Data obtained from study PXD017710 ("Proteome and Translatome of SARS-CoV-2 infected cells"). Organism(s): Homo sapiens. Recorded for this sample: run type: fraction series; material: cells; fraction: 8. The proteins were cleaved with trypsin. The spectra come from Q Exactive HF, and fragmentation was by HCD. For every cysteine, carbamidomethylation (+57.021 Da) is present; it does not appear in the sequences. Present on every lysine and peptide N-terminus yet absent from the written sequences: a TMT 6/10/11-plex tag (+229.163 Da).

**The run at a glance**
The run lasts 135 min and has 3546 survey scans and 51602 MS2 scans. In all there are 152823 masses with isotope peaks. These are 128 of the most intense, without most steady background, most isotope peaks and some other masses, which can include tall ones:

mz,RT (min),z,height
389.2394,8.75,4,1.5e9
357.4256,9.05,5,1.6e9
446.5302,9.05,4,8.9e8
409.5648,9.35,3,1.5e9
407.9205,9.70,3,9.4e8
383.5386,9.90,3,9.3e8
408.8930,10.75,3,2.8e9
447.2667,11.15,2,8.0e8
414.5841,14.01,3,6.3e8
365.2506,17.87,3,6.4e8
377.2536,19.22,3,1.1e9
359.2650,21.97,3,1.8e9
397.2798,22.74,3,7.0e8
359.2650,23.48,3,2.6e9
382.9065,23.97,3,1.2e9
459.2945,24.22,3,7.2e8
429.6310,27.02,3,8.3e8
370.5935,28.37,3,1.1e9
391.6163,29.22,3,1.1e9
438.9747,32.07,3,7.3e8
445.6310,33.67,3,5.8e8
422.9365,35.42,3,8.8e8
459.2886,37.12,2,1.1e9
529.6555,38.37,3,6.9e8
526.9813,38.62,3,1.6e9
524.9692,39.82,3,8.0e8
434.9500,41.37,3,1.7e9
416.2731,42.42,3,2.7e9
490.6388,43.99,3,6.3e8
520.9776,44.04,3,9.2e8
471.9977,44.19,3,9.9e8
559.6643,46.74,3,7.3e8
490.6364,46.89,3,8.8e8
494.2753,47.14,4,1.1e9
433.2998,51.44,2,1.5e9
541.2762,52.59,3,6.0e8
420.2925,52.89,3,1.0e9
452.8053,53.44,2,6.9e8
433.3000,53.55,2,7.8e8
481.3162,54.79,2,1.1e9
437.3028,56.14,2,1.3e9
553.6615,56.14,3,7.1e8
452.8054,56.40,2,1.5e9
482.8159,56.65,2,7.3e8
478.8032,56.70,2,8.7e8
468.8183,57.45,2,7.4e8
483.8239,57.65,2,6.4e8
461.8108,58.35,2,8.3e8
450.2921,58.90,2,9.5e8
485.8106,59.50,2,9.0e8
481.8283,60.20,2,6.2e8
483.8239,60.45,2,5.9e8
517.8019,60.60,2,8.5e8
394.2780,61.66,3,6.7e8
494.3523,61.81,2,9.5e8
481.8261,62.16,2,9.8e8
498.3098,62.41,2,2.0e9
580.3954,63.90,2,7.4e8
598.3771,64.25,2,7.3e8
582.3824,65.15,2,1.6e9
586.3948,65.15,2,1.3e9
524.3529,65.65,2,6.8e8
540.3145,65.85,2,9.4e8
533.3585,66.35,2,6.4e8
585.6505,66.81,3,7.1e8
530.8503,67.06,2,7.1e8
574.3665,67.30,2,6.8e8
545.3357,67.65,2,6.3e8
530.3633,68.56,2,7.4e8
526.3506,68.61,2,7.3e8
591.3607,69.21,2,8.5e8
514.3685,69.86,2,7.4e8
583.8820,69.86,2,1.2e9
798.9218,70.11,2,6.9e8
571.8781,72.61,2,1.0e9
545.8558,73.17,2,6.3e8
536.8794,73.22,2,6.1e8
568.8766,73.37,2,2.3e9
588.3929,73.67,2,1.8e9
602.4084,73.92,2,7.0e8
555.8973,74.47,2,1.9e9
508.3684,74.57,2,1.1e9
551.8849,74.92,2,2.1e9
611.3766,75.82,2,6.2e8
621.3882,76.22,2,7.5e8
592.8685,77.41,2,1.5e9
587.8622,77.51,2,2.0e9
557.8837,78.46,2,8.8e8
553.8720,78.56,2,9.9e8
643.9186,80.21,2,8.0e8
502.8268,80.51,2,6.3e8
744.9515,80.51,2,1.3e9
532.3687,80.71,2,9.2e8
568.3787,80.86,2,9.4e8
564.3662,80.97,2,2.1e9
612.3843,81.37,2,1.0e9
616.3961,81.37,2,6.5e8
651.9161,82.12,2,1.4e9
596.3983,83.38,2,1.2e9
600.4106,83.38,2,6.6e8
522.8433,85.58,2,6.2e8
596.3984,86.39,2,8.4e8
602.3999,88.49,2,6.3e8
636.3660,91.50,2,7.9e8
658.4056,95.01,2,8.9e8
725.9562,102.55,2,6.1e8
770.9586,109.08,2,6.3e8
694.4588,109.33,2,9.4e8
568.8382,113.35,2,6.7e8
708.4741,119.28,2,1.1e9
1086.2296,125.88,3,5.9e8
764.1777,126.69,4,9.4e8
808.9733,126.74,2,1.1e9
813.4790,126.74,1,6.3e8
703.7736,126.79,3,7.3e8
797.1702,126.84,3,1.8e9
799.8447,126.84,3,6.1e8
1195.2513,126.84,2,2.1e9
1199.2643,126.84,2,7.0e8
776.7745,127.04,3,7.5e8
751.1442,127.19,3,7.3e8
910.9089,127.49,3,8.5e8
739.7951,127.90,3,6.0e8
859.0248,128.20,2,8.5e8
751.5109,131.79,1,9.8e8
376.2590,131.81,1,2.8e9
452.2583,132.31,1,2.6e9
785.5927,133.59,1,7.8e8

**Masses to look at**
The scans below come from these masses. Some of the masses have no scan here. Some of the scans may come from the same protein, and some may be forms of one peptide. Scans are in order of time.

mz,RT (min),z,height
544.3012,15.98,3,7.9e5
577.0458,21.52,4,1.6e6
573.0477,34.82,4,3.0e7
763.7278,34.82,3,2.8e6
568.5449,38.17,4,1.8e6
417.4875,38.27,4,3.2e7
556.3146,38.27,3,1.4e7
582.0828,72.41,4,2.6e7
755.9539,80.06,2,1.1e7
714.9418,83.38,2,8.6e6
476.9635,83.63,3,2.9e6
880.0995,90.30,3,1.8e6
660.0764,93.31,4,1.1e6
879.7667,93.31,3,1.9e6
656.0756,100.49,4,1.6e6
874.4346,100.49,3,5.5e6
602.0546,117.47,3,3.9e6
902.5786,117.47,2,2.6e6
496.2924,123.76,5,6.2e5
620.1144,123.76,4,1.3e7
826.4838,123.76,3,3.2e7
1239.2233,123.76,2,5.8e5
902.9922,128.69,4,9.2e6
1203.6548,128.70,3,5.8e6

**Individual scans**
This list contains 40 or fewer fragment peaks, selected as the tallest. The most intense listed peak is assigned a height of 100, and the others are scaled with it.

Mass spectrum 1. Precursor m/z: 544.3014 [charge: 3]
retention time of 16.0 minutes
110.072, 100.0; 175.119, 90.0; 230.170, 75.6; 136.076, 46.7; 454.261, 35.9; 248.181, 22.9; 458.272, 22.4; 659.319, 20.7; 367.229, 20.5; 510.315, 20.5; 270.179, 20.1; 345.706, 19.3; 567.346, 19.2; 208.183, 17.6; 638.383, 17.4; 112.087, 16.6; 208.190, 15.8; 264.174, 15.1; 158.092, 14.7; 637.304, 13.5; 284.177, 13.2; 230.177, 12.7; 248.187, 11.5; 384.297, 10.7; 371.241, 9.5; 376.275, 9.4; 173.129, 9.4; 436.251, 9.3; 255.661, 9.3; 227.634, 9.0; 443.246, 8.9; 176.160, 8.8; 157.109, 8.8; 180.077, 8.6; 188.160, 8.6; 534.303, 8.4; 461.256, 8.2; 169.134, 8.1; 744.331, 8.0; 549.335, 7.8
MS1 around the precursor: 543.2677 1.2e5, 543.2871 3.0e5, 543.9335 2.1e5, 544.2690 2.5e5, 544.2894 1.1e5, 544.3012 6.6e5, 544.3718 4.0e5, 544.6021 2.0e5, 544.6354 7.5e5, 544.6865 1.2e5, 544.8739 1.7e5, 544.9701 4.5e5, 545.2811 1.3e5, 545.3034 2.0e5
Peak identities:
175.119,y1 +R
264.174,y4^2 +PVR
345.706,y5^2 +Y
367.229,b1 +H
454.261,b2 +S
227.634,b2^2
567.346,b3 +L
284.177,b3^2
638.383,b4 +A
157.109,y1-H2O
158.092,y1-NH3
510.315,y4-NH3
255.661,y4-NH3^2
436.251,b2-H2O
549.335,b3-H2O
110.072,imm. H
112.087,imm. R-NH3
136.076,imm. Y
230.170,tag ion
Candidates, best first:
1. HSLASSEYPVRR | 99%
Protein: Galactokinase (GALK1, P51570)

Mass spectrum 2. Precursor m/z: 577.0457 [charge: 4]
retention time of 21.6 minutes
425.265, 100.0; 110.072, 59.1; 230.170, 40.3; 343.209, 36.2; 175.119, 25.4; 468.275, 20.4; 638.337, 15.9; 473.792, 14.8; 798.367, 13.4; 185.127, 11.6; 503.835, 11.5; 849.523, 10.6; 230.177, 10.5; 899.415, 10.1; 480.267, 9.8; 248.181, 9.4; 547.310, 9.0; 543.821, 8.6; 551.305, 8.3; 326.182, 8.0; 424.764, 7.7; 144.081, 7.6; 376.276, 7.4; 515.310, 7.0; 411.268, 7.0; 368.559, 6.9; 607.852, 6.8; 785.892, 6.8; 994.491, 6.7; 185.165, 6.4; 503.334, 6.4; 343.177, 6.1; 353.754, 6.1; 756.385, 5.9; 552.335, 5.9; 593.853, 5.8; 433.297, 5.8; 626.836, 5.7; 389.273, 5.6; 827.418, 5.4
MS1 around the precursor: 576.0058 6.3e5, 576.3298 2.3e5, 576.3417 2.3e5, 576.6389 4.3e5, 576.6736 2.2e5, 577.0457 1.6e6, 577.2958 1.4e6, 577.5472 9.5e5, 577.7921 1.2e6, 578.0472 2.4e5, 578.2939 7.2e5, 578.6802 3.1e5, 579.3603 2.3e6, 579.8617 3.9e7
Peak identities:
175.119,y1 +R
343.209,y3 +PA
480.267,y4 +H
551.305,y5 +A
638.337,y6 +S
798.367,y7 +C
899.415,y8 +T
849.523,b3 +KFD
425.265,b3^2
473.792,b4^2 +P
547.310,b5^2 +M[Oxidation]
326.182,y3-NH3
110.072,imm. H
230.170,tag ion
Candidates, best first:
1. KFDPM[Oxidation]GQQTCSAHPAR | 99%
Protein: H/ACA ribonucleoprotein complex subunit 3 (NOP10, Q9NPE3)

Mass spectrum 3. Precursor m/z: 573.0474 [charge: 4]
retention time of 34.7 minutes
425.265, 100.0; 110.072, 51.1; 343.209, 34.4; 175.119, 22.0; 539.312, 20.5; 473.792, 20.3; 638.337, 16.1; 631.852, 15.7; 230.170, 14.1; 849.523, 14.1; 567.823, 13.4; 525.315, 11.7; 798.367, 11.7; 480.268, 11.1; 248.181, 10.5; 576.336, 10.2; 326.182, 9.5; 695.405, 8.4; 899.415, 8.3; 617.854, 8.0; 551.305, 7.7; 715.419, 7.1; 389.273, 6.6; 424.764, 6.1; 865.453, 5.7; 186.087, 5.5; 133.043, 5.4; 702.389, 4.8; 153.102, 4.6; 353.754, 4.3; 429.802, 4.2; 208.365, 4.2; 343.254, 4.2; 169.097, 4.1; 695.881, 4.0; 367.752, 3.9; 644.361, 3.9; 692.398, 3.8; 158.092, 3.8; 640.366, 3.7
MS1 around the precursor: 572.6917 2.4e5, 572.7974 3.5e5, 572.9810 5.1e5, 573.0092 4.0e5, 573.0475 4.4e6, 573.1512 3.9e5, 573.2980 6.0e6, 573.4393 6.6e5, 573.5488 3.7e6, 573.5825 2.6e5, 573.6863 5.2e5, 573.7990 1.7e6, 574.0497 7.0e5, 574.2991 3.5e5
Relative to scan 2, the neutral mass is about 15.99 Da lighter. Recurring here: that scan's b4^2, y1, y3, y4, y5, y6, y7 and y8. Moved by the same mass, divided by the ion's charge: that scan's b5^2 to 539.312.
Peak identities:
175.119,y1 +R
343.209,y3 +PA
480.268,y4 +H
551.305,y5 +A
638.337,y6 +S
798.367,y7 +C
899.415,y8 +T
367.752,b2^2 +KF
849.523,b3 +D
425.265,b3^2
473.792,b4^2 +P
539.312,b5^2 +M
567.823,b6^2 +G
631.852,b7^2 +Q
695.881,b8^2 +Q
158.092,y1-NH3
326.182,y3-NH3
169.097,int(PA)
186.087,int(GQ)
110.072,imm. H
133.043,imm. C(cam)
230.170,tag ion
Candidates, best first:
1. KFDPMGQQTCSAHPAR | 99%
Protein: H/ACA ribonucleoprotein complex subunit 3 (NOP10, Q9NPE3)

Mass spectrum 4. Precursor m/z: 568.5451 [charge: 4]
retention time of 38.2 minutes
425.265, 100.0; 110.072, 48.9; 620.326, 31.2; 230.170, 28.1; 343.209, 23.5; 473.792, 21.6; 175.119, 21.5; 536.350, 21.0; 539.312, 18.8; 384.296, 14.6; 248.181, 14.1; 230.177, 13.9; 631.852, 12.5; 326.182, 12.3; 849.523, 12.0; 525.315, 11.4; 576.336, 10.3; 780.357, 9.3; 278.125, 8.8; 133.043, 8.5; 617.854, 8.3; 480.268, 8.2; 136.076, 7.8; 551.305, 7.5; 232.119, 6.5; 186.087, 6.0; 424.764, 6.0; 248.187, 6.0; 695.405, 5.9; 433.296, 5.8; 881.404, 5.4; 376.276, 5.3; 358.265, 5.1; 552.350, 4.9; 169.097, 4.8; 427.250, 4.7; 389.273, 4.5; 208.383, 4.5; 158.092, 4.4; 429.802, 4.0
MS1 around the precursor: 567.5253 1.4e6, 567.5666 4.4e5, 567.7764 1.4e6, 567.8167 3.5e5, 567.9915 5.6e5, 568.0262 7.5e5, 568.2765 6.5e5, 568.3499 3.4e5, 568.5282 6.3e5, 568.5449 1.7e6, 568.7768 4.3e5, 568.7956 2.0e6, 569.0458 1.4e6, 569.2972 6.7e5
Relative to scan 3, the neutral mass is about 18.01 Da lighter. Shared peaks include scan 3's b3^2, b4^2, b5^2, b7^2, y1, y3, y4 and y5. Shifted by that mass: scan 3's y6 to 620.326, y7 to 780.357, y8 to 881.404.
Peak identities:
175.119,y1 +R
343.209,y3 +PA
480.268,y4 +H
551.305,y5 +A
620.326,y6 +S[Dehydrated]
780.357,y7 +C
881.404,y8 +T
849.523,b3 +KFD
425.265,b3^2
473.792,b4^2 +P
539.312,b5^2 +M
631.852,b7^2 +GQ
158.092,y1-NH3
326.182,y3-NH3
169.097,int(PA)
186.087,int(GQ)
278.125,int(S[Dehydrated]AH)
110.072,imm. H
133.043,imm. C(cam)
230.170,tag ion
Candidates, best first:
1. KFDPMGQQTCS[Dehydrated]AHPAR | 90%
Protein: H/ACA ribonucleoprotein complex subunit 3 (NOP10, Q9NPE3)

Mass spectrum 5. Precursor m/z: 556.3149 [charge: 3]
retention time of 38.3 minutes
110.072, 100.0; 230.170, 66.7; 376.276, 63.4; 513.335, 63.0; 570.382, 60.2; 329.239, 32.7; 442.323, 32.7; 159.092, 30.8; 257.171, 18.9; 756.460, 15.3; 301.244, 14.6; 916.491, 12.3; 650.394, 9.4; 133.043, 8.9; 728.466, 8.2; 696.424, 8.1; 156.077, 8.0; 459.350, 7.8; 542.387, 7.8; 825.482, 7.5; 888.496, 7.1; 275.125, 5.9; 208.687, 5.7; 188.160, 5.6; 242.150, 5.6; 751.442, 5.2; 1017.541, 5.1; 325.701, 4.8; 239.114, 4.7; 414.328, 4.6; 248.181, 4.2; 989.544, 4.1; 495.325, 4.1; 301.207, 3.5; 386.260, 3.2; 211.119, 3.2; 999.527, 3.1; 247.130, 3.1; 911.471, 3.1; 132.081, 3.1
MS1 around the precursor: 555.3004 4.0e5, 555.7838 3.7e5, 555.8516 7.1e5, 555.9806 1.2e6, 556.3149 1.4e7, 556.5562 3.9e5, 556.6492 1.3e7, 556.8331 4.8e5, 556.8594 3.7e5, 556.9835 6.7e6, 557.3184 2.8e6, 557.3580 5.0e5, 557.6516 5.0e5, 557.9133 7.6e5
Peak identities:
376.276,y1 +K
513.335,y2 +H
257.171,y2^2
650.394,y3 +H
325.701,y3^2
751.442,y4 +T
911.471,y5 +C
329.239,b1 +V
442.323,b2 +I
570.382,b3 +Q
756.460,b4 +W
916.491,b5 +C
1017.541,b6 +T
495.325,y2-H2O
999.527,b6-H2O
301.244,a1
414.328,a2
542.387,a3
728.466,a4
888.496,a5
989.544,a6
211.119,int(TH-CO)
239.114,int(TH)
242.150,int(IQ)
247.130,int(HH-CO)
275.125,int(HH)
110.072,imm. H
133.043,imm. C(cam)
159.092,imm. W
230.170,tag ion
Candidates, best first:
1. VIQWCTHHK | 99%
Protein: S-phase kinase-associated protein 1 (SKP1, P63208)

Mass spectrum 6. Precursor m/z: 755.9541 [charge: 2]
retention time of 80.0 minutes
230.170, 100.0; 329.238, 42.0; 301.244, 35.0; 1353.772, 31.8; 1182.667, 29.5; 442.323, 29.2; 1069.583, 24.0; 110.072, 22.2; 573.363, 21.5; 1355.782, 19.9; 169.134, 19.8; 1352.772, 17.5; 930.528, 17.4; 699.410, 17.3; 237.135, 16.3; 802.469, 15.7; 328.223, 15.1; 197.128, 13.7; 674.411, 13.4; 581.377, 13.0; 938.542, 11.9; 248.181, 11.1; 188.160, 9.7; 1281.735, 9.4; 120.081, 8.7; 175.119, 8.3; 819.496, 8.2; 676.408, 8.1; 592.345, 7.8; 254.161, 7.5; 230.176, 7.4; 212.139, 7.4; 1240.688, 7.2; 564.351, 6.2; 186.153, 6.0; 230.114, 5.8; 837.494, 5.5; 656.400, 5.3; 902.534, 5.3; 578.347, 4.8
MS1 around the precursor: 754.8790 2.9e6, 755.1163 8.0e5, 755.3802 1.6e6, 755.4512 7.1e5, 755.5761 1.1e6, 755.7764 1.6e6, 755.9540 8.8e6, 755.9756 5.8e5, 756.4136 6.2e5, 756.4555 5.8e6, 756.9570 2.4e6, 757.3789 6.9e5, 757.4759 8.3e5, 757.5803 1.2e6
Peak identities:
328.223,y3 +PVL
581.377,y5 +PR
837.494,y7 +QQ
938.542,y8 +T
1069.583,y9 +M
1182.667,y10 +L
329.238,b1 +V
442.323,b2 +L
573.363,b3 +M
674.411,b4 +T
802.469,b5 +Q
930.528,b6 +Q
592.345,b8^2 +PR
564.351,y5-NH3
656.400,b4-H2O
301.244,a1
902.534,a6
169.134,int(PV-CO)
197.128,int(PV)
230.114,int(TQ)
254.161,int(PR)
230.170,tag ion
Candidates, best first:
1. VLMTQQPRPVL | 99%
Protein: H/ACA ribonucleoprotein complex subunit 3 (NOP10, Q9NPE3)

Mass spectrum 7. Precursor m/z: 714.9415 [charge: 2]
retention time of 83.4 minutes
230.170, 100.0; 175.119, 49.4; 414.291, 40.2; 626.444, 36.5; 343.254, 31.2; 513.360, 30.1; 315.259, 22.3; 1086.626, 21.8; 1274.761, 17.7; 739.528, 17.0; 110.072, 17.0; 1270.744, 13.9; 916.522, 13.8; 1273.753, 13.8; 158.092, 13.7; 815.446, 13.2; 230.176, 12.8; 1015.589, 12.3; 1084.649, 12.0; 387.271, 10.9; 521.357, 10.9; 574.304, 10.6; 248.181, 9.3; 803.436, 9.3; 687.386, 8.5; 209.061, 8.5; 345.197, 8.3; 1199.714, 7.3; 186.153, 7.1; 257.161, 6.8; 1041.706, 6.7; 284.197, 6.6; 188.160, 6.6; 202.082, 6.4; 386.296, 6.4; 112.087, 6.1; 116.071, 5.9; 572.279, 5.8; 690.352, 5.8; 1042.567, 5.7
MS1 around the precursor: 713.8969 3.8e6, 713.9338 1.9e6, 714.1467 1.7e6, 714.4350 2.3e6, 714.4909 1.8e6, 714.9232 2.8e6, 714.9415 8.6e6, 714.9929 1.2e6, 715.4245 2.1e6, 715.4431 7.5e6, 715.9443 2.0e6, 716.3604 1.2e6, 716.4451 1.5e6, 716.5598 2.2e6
Peak identities:
175.119,y1 +R
690.352,y6
803.436,y7 +I
916.522,y8 +L
1015.589,y9 +V
1086.626,y10 +A
343.254,b1 +L
414.291,b2 +A
513.360,b3 +V
626.444,b4 +L
739.528,b5 +I
158.092,y1-NH3
257.161,y2-NH3
572.279,y5-NH3
315.259,a1
386.296,a2
202.082,int(NS)
284.197,int(AVL)
112.087,imm. R-NH3
230.170,tag ion
Candidates, best first:
1. LAVLITNSNVR | 99%
Protein: Galactokinase (GALK1, P51570)

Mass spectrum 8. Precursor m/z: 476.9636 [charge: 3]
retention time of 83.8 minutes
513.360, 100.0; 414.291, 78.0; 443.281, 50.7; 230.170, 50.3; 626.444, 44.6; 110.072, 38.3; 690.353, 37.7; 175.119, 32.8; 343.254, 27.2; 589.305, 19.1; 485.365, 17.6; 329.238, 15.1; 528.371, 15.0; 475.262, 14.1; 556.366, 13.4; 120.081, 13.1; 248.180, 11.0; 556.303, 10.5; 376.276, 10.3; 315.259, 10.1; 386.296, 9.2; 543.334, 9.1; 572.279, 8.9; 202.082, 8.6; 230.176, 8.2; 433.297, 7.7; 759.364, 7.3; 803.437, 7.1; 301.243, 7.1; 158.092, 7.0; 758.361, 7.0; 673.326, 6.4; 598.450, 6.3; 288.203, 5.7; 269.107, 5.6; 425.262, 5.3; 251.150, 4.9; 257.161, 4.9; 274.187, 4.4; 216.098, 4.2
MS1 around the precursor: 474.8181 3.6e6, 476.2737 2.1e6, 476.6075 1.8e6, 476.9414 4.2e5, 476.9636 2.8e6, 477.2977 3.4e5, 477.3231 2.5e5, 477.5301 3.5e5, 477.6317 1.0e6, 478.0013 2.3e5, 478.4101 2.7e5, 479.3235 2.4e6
The same neutral mass as scan 7, at another charge and at about the same time. The peaks in common include that scan's b1, b2, b3, b4, y1, y6 and y7.
Peak identities:
175.119,y1 +R
274.187,y2 +V
475.262,y4 +SN
589.305,y5 +N
690.353,y6 +T
803.437,y7 +I
343.254,b1 +L
414.291,b2 +A
513.360,b3 +V
626.444,b4 +L
158.092,y1-NH3
257.161,y2-NH3
572.279,y5-NH3
673.326,y6-NH3
315.259,a1
386.296,a2
485.365,a3
598.450,a4
202.082,int(NS)
216.098,int(TN)
230.170,tag ion
Candidates, best first:
1. LAVLITNSNVR | 99%
Protein: Galactokinase (GALK1, P51570)
Further peaks fit a co-eluting peptide: VNILSDMHLR, 3+, precursor 476.27. Ions: y2 288.203, y3 425.262, b2 443.281, y4 556.303, b3 556.366, y6 758.361

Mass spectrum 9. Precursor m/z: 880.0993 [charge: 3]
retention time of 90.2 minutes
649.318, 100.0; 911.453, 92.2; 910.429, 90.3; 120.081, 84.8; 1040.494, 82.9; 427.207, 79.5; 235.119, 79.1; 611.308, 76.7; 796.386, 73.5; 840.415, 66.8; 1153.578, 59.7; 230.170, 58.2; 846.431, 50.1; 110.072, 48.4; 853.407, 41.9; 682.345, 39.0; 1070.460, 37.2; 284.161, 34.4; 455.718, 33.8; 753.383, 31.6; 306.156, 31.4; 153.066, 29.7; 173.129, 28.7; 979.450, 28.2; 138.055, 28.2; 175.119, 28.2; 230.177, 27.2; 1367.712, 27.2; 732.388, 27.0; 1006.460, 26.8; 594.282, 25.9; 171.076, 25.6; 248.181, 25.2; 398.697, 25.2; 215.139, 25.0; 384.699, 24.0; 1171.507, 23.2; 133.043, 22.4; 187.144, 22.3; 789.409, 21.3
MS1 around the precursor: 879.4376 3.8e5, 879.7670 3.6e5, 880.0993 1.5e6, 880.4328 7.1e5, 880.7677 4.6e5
Peak identities:
175.119,y1 +R
306.156,y2 +M
611.308,y5 +PHA
682.345,y6 +A
753.383,y7 +A
840.415,y8 +S
911.453,y9 +A
1040.494,y10 +E
1153.578,y11 +L
1367.712,y13 +TL
649.318,b5
796.386,b6 +F
853.407,b7 +G
910.429,b8 +G
1070.460,b9 +C
1171.507,b10 +T
594.282,y5-NH3
732.388,b6-CH4SO
789.409,b7-CH4SO
846.431,b8-CH4SO
1006.460,b9-CH4SO
187.144,int(TL-CO)
215.139,int(TL)
235.119,int(PH)
110.072,imm. H
120.081,imm. F
133.043,imm. C(cam)
230.170,tag ion
Candidates, best first:
1. M[Oxidation]TGGGFGGCTVTLLEASAAPHAMR picked at isotope +1 | 99%
Protein: Galactokinase (GALK1, P51570)

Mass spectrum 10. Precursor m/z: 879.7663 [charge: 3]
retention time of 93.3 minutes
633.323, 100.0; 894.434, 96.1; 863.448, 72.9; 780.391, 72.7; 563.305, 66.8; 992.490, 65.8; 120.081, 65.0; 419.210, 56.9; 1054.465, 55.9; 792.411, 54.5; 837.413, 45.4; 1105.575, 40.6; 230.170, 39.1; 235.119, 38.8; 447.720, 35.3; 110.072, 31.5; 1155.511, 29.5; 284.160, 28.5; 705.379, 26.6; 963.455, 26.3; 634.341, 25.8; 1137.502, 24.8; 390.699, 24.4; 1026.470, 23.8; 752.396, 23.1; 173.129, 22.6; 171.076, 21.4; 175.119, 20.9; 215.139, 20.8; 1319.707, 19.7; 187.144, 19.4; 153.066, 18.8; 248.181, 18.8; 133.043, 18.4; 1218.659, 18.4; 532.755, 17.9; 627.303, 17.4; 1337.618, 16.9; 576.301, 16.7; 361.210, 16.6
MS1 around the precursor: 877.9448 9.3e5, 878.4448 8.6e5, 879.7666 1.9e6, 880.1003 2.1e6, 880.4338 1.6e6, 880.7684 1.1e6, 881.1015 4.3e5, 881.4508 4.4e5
Peak identities:
175.119,y1 +R
627.303,y5
792.411,y15^2
361.210,b1 +M
576.301,b4 +TGG
633.323,b5 +G
780.391,b6 +F
837.413,b7 +G
894.434,b8 +G
1054.465,b9 +C
1155.511,b10 +T
153.066,y2-NH3^2
563.305,y5-CH4SO
634.341,y6-CH4SO
705.379,y7-CH4SO
863.448,y9-CH4SO
992.490,y10-CH4SO
1105.575,y11-CH4SO
1218.659,y12-CH4SO
1319.707,y13-CH4SO
1137.502,b10-H2O
1337.618,b12-H2O
752.396,a6
1026.470,a9
187.144,int(TL-CO)
215.139,int(TL)
235.119,int(PH)
110.072,imm. H
120.081,imm. F
133.043,imm. C(cam)
230.170,tag ion
Candidates, best first:
1. MTGGGFGGCTVTLLEASAAPHAM[Oxidation]R | 90%
Protein: Galactokinase (GALK1, P51570)

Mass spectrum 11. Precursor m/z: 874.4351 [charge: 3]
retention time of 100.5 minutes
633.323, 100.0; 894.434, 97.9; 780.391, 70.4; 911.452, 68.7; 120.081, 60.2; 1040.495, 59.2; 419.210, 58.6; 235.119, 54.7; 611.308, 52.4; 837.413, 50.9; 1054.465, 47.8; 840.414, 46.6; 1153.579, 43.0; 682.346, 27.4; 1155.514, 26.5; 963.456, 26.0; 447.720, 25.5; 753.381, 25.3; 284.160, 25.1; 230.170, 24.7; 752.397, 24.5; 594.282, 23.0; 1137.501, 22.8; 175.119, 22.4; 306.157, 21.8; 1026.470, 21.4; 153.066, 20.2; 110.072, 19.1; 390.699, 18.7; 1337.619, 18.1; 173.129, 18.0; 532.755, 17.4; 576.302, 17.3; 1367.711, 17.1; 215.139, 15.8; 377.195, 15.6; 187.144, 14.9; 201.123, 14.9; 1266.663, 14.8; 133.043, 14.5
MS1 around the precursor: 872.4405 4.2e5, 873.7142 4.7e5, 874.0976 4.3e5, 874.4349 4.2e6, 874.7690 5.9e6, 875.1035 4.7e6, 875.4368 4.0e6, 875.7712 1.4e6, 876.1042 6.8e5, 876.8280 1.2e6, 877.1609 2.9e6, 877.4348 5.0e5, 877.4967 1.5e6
Compared with scan 10, the neutral mass is about 15.99 Da lighter. Recurring here: scan 10's b4, b5, b6, b7, b8, b9, b10 and y1. Shifted by that mass: scan 10's y5 to 611.308.
Peak identities:
175.119,y1 +R
306.157,y2 +M
377.195,y3 +A
611.308,y5 +PH
682.346,y6 +A
753.381,y7 +A
840.414,y8 +S
911.452,y9 +A
1040.495,y10 +E
1153.579,y11 +L
1266.663,y12 +L
1367.711,y13 +T
576.302,b4
633.323,b5 +G
780.391,b6 +F
837.413,b7 +G
894.434,b8 +G
1054.465,b9 +C
1155.514,b10 +T
594.282,y5-NH3
447.720,y9-NH3^2
1137.501,b10-H2O
1337.619,b12-H2O
752.397,a6
1026.470,a9
173.129,int(TV-CO)
187.144,int(TL-CO)
201.123,int(TV)
215.139,int(TL)
235.119,int(PH)
110.072,imm. H
120.081,imm. F
133.043,imm. C(cam)
230.170,tag ion
Candidates, best first:
1. MTGGGFGGCTVTLLEASAAPHAMR | 99%
Protein: Galactokinase (GALK1, P51570)

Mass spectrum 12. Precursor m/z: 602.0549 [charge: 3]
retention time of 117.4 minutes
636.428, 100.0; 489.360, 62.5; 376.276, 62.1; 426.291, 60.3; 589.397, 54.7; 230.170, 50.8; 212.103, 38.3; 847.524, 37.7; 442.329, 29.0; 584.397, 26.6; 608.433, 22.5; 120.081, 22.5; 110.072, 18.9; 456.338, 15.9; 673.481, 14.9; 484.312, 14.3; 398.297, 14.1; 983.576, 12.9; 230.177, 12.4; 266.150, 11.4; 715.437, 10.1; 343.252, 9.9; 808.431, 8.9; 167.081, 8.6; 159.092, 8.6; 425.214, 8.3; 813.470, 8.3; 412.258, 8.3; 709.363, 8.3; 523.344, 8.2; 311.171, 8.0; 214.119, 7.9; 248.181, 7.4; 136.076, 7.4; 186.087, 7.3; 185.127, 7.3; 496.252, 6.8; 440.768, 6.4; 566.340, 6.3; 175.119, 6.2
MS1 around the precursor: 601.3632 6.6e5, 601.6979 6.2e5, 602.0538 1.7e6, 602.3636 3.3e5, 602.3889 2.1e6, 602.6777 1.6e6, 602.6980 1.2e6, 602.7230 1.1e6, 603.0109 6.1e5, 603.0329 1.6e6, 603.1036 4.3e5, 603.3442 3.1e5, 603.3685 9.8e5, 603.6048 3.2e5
Peak identities:
376.276,y1 +K
489.360,y2 +L
673.481,y4 +AI
426.291,b2 +PV
523.344,b3 +P
636.428,b4 +L
847.524,b6 +PN
398.297,a2
608.433,a4
185.127,int(AI)
186.087,int(NA)
212.103,int(PN)
214.119,int(NV)
311.171,int(PNV)
425.214,int(PNVN)
496.252,int(PNVNA)
230.170,tag ion
Candidates, best first:
1. PVPLPNVNAAILK | 99%
Protein: S-phase kinase-associated protein 1 (SKP1, P63208)

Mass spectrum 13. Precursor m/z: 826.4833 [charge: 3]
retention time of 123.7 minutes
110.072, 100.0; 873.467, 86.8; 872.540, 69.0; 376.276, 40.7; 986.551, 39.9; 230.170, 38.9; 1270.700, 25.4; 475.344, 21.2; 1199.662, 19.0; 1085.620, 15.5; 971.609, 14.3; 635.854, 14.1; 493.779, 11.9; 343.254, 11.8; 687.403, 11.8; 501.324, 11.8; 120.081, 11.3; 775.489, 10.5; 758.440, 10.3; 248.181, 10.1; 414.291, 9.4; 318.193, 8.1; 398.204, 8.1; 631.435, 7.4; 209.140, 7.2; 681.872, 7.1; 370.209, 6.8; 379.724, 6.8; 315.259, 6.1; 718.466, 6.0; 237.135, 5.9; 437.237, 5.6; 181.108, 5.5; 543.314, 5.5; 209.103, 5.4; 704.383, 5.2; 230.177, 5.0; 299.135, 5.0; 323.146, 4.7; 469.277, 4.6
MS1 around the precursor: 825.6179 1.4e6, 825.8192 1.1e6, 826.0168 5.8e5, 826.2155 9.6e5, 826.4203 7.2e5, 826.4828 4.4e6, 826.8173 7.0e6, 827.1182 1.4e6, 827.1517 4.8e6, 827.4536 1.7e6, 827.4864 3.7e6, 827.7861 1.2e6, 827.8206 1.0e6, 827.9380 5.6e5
Peak identities:
376.276,y1 +K
475.344,y2 +V
631.435,y4 +GV
718.466,y5 +S
775.489,y6 +G
872.540,y7 +P
971.609,y8 +V
343.254,b1 +I
414.291,b2 +A
501.324,b3 +S
687.403,b4 +W
758.440,b5 +A
873.467,b6 +D
986.551,b7 +L
1085.620,b8 +V
1199.662,b9 +N
1270.700,b10 +A
704.383,b11^2 +H
315.259,a1
181.108,int(AH-CO)
209.103,int(AH)
209.140,int(HV-CO)
237.135,int(HV)
299.135,int(PGSG)
323.146,int(NAH)
398.204,int(PGSGV)
110.072,imm. H
230.170,tag ion
Candidates, best first:
1. IASWADLVNAHVVPGSGVVK | 99%
Protein: Uridine 5'-monophosphate synthase (UMPS, P11172)

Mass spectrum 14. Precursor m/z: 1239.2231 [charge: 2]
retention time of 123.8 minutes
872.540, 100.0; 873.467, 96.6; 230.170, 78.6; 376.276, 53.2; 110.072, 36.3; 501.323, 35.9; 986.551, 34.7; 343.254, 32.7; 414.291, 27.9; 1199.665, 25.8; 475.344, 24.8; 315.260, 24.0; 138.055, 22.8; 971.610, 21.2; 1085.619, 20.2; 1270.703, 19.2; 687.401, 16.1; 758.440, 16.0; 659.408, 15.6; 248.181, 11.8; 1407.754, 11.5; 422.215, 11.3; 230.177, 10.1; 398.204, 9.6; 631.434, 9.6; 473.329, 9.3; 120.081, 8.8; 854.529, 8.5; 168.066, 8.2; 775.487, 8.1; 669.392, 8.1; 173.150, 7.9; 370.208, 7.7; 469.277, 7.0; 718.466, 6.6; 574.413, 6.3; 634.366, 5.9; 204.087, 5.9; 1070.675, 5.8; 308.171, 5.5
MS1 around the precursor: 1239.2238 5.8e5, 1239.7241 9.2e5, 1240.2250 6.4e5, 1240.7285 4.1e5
Same neutral mass as scan 13, at another charge and at about the same time. Recurring here: that scan's b10, y1, y2, y4, y5, y6, y7 and y8.
Peak identities:
376.276,y1 +K
475.344,y2 +V
574.413,y3 +V
631.434,y4 +G
718.466,y5 +S
775.487,y6 +G
872.540,y7 +P
971.610,y8 +V
1070.675,y9 +V
343.254,b1 +I
414.291,b2 +A
501.323,b3 +S
687.401,b4 +W
758.440,b5 +A
873.467,b6 +D
986.551,b7 +L
1085.619,b8 +V
1199.665,b9 +N
1270.703,b10 +A
1407.754,b11 +H
854.529,y7-H2O
669.392,b4-H2O
315.260,a1
473.329,a3
659.408,a4
308.171,int(AHV)
398.204,int(PGSGV)
422.215,int(VNAH)
110.072,imm. H
230.170,tag ion
Candidates, best first:
1. IASWADLVNAHVVPGSGVVK | 99%
Protein: Uridine 5'-monophosphate synthase (UMPS, P11172)

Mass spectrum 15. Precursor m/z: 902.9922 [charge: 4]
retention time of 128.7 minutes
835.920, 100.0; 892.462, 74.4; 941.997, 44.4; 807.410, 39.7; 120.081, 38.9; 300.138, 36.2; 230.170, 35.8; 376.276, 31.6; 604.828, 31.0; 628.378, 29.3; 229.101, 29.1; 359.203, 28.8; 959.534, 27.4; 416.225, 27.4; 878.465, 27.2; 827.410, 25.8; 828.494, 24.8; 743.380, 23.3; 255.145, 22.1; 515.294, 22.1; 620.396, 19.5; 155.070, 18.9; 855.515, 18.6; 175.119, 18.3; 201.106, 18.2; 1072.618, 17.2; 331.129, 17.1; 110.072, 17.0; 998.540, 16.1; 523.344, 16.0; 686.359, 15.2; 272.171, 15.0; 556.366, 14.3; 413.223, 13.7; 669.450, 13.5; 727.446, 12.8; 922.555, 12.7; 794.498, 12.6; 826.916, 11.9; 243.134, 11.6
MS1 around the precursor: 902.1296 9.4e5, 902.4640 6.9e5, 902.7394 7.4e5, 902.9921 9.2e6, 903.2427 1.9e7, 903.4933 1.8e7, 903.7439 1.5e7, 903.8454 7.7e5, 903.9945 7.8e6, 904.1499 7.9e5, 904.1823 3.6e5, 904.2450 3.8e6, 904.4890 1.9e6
Peak identities:
175.119,y1 +R
272.171,y2 +P
359.203,y3 +S
416.225,y4 +G
515.294,y5 +V
628.378,y6 +L
727.446,y7 +V
828.494,y8 +T
959.534,y9 +M
1072.618,y10 +L
556.366,b3 +VNL
669.450,b4 +I
855.515,b6 +GE
604.828,b9^2 +HTD
686.359,b10^2 +Y
743.380,b11^2 +N
807.410,b12^2 +Q
835.920,b13^2 +G
892.462,b14^2 +L
941.997,b15^2 +V
998.540,b16^2 +L
255.145,y2-NH3
826.916,b13-H2O^2
827.410,b13-NH3^2
201.106,int(PM-CO)
229.101,int(PM)
243.134,int(LE)
300.138,int(PMA)
413.223,int(LPMA)
110.072,imm. H
230.170,tag ion
Candidates, best first:
1. VNLIGEHTDYNQGLVLPMALELMTVLVGSPR | 99%
Protein: Galactokinase (GALK1, P51570)

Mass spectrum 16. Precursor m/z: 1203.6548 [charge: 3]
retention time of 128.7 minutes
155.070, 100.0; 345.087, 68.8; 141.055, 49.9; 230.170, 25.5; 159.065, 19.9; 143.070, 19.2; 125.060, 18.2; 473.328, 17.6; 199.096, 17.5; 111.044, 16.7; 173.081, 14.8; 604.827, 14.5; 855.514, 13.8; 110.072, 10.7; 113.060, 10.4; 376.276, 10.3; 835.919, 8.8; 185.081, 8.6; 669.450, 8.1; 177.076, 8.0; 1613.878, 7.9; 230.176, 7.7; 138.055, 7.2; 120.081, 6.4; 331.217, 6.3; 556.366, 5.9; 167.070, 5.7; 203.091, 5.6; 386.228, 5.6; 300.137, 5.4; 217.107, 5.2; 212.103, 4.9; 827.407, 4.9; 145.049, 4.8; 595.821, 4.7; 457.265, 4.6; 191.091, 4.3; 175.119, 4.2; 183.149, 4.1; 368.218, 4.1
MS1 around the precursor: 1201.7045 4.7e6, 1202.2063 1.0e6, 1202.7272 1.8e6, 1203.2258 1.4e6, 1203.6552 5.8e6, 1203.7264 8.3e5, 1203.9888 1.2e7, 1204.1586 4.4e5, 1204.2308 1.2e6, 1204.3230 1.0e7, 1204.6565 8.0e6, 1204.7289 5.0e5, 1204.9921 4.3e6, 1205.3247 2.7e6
Same neutral mass as scan 15, at another charge and at about the same time. The peaks in common include scan 15's b3, b4, b6, b9^2, b13^2 and y1.
Peak identities:
175.119,y1 +R
1613.878,y15
556.366,b3 +VNL
669.450,b4 +I
855.514,b6 +GE
604.827,b9^2 +HTD
835.919,b13^2
595.821,b9-H2O^2
827.407,b13-NH3^2
110.072,imm. H
230.170,tag ion
Candidates, best first:
1. VNLIGEHTDYNQGLVLPMALELMTVLVGSPR | 60%
Protein: Galactokinase (GALK1, P51570), if the peptide is right

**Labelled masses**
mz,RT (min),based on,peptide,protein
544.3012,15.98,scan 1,HSLASSEYPVRR,GALK1
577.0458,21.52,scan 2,KFDPM[Oxidation]GQQTCSAHPAR,NOP10
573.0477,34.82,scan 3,KFDPMGQQTCSAHPAR,NOP10
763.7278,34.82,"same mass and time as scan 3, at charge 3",KFDPMGQQTCSAHPAR,NOP10
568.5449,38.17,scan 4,KFDPMGQQTCS[Dehydrated]AHPAR,NOP10
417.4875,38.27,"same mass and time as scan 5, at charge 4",VIQWCTHHK,SKP1
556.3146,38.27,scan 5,VIQWCTHHK,SKP1
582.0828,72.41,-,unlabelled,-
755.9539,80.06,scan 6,VLMTQQPRPVL,NOP10
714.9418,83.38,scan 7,LAVLITNSNVR,GALK1
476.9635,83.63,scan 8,LAVLITNSNVR,GALK1
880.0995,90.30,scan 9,M[Oxidation]TGGGFGGCTVTLLEASAAPHAMR picked at isotope +1,GALK1
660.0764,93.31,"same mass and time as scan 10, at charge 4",MTGGGFGGCTVTLLEASAAPHAM[Oxidation]R,GALK1
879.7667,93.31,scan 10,MTGGGFGGCTVTLLEASAAPHAM[Oxidation]R,GALK1
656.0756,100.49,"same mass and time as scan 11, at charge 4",MTGGGFGGCTVTLLEASAAPHAMR,GALK1
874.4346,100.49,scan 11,MTGGGFGGCTVTLLEASAAPHAMR,GALK1
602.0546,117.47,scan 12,PVPLPNVNAAILK,SKP1
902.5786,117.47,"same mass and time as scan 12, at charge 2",PVPLPNVNAAILK,SKP1
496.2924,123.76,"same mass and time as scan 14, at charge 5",IASWADLVNAHVVPGSGVVK,UMPS
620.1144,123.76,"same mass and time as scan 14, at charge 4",IASWADLVNAHVVPGSGVVK,UMPS
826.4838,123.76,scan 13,IASWADLVNAHVVPGSGVVK,UMPS
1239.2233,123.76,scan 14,IASWADLVNAHVVPGSGVVK,UMPS
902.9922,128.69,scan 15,VNLIGEHTDYNQGLVLPMALELMTVLVGSPR,GALK1
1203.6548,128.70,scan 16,VNLIGEHTDYNQGLVLPMALELMTVLVGSPR (uncertain),"GALK1, if the peptide is right"

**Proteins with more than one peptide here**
- Scans 1, 7, 8, 9, 10, 11 and 15: 4 peptides of Galactokinase (GALK1, P51570). These scans cover residues 38-68, 218-240 and 343-366 of its 392 residues. Scan 16 may belong here too.
- Scans 2, 3, 4 and 6: 2 peptides of H/ACA ribonucleoprotein complex subunit 3 (NOP10, Q9NPE3). These scans cover residues 19-34 and 54-64 of its 64 residues.
- Scans 5 and 12: 2 peptides of S-phase kinase-associated protein 1 (SKP1, P63208). These scans cover residues 44-56 and 58-66 of its 163 residues.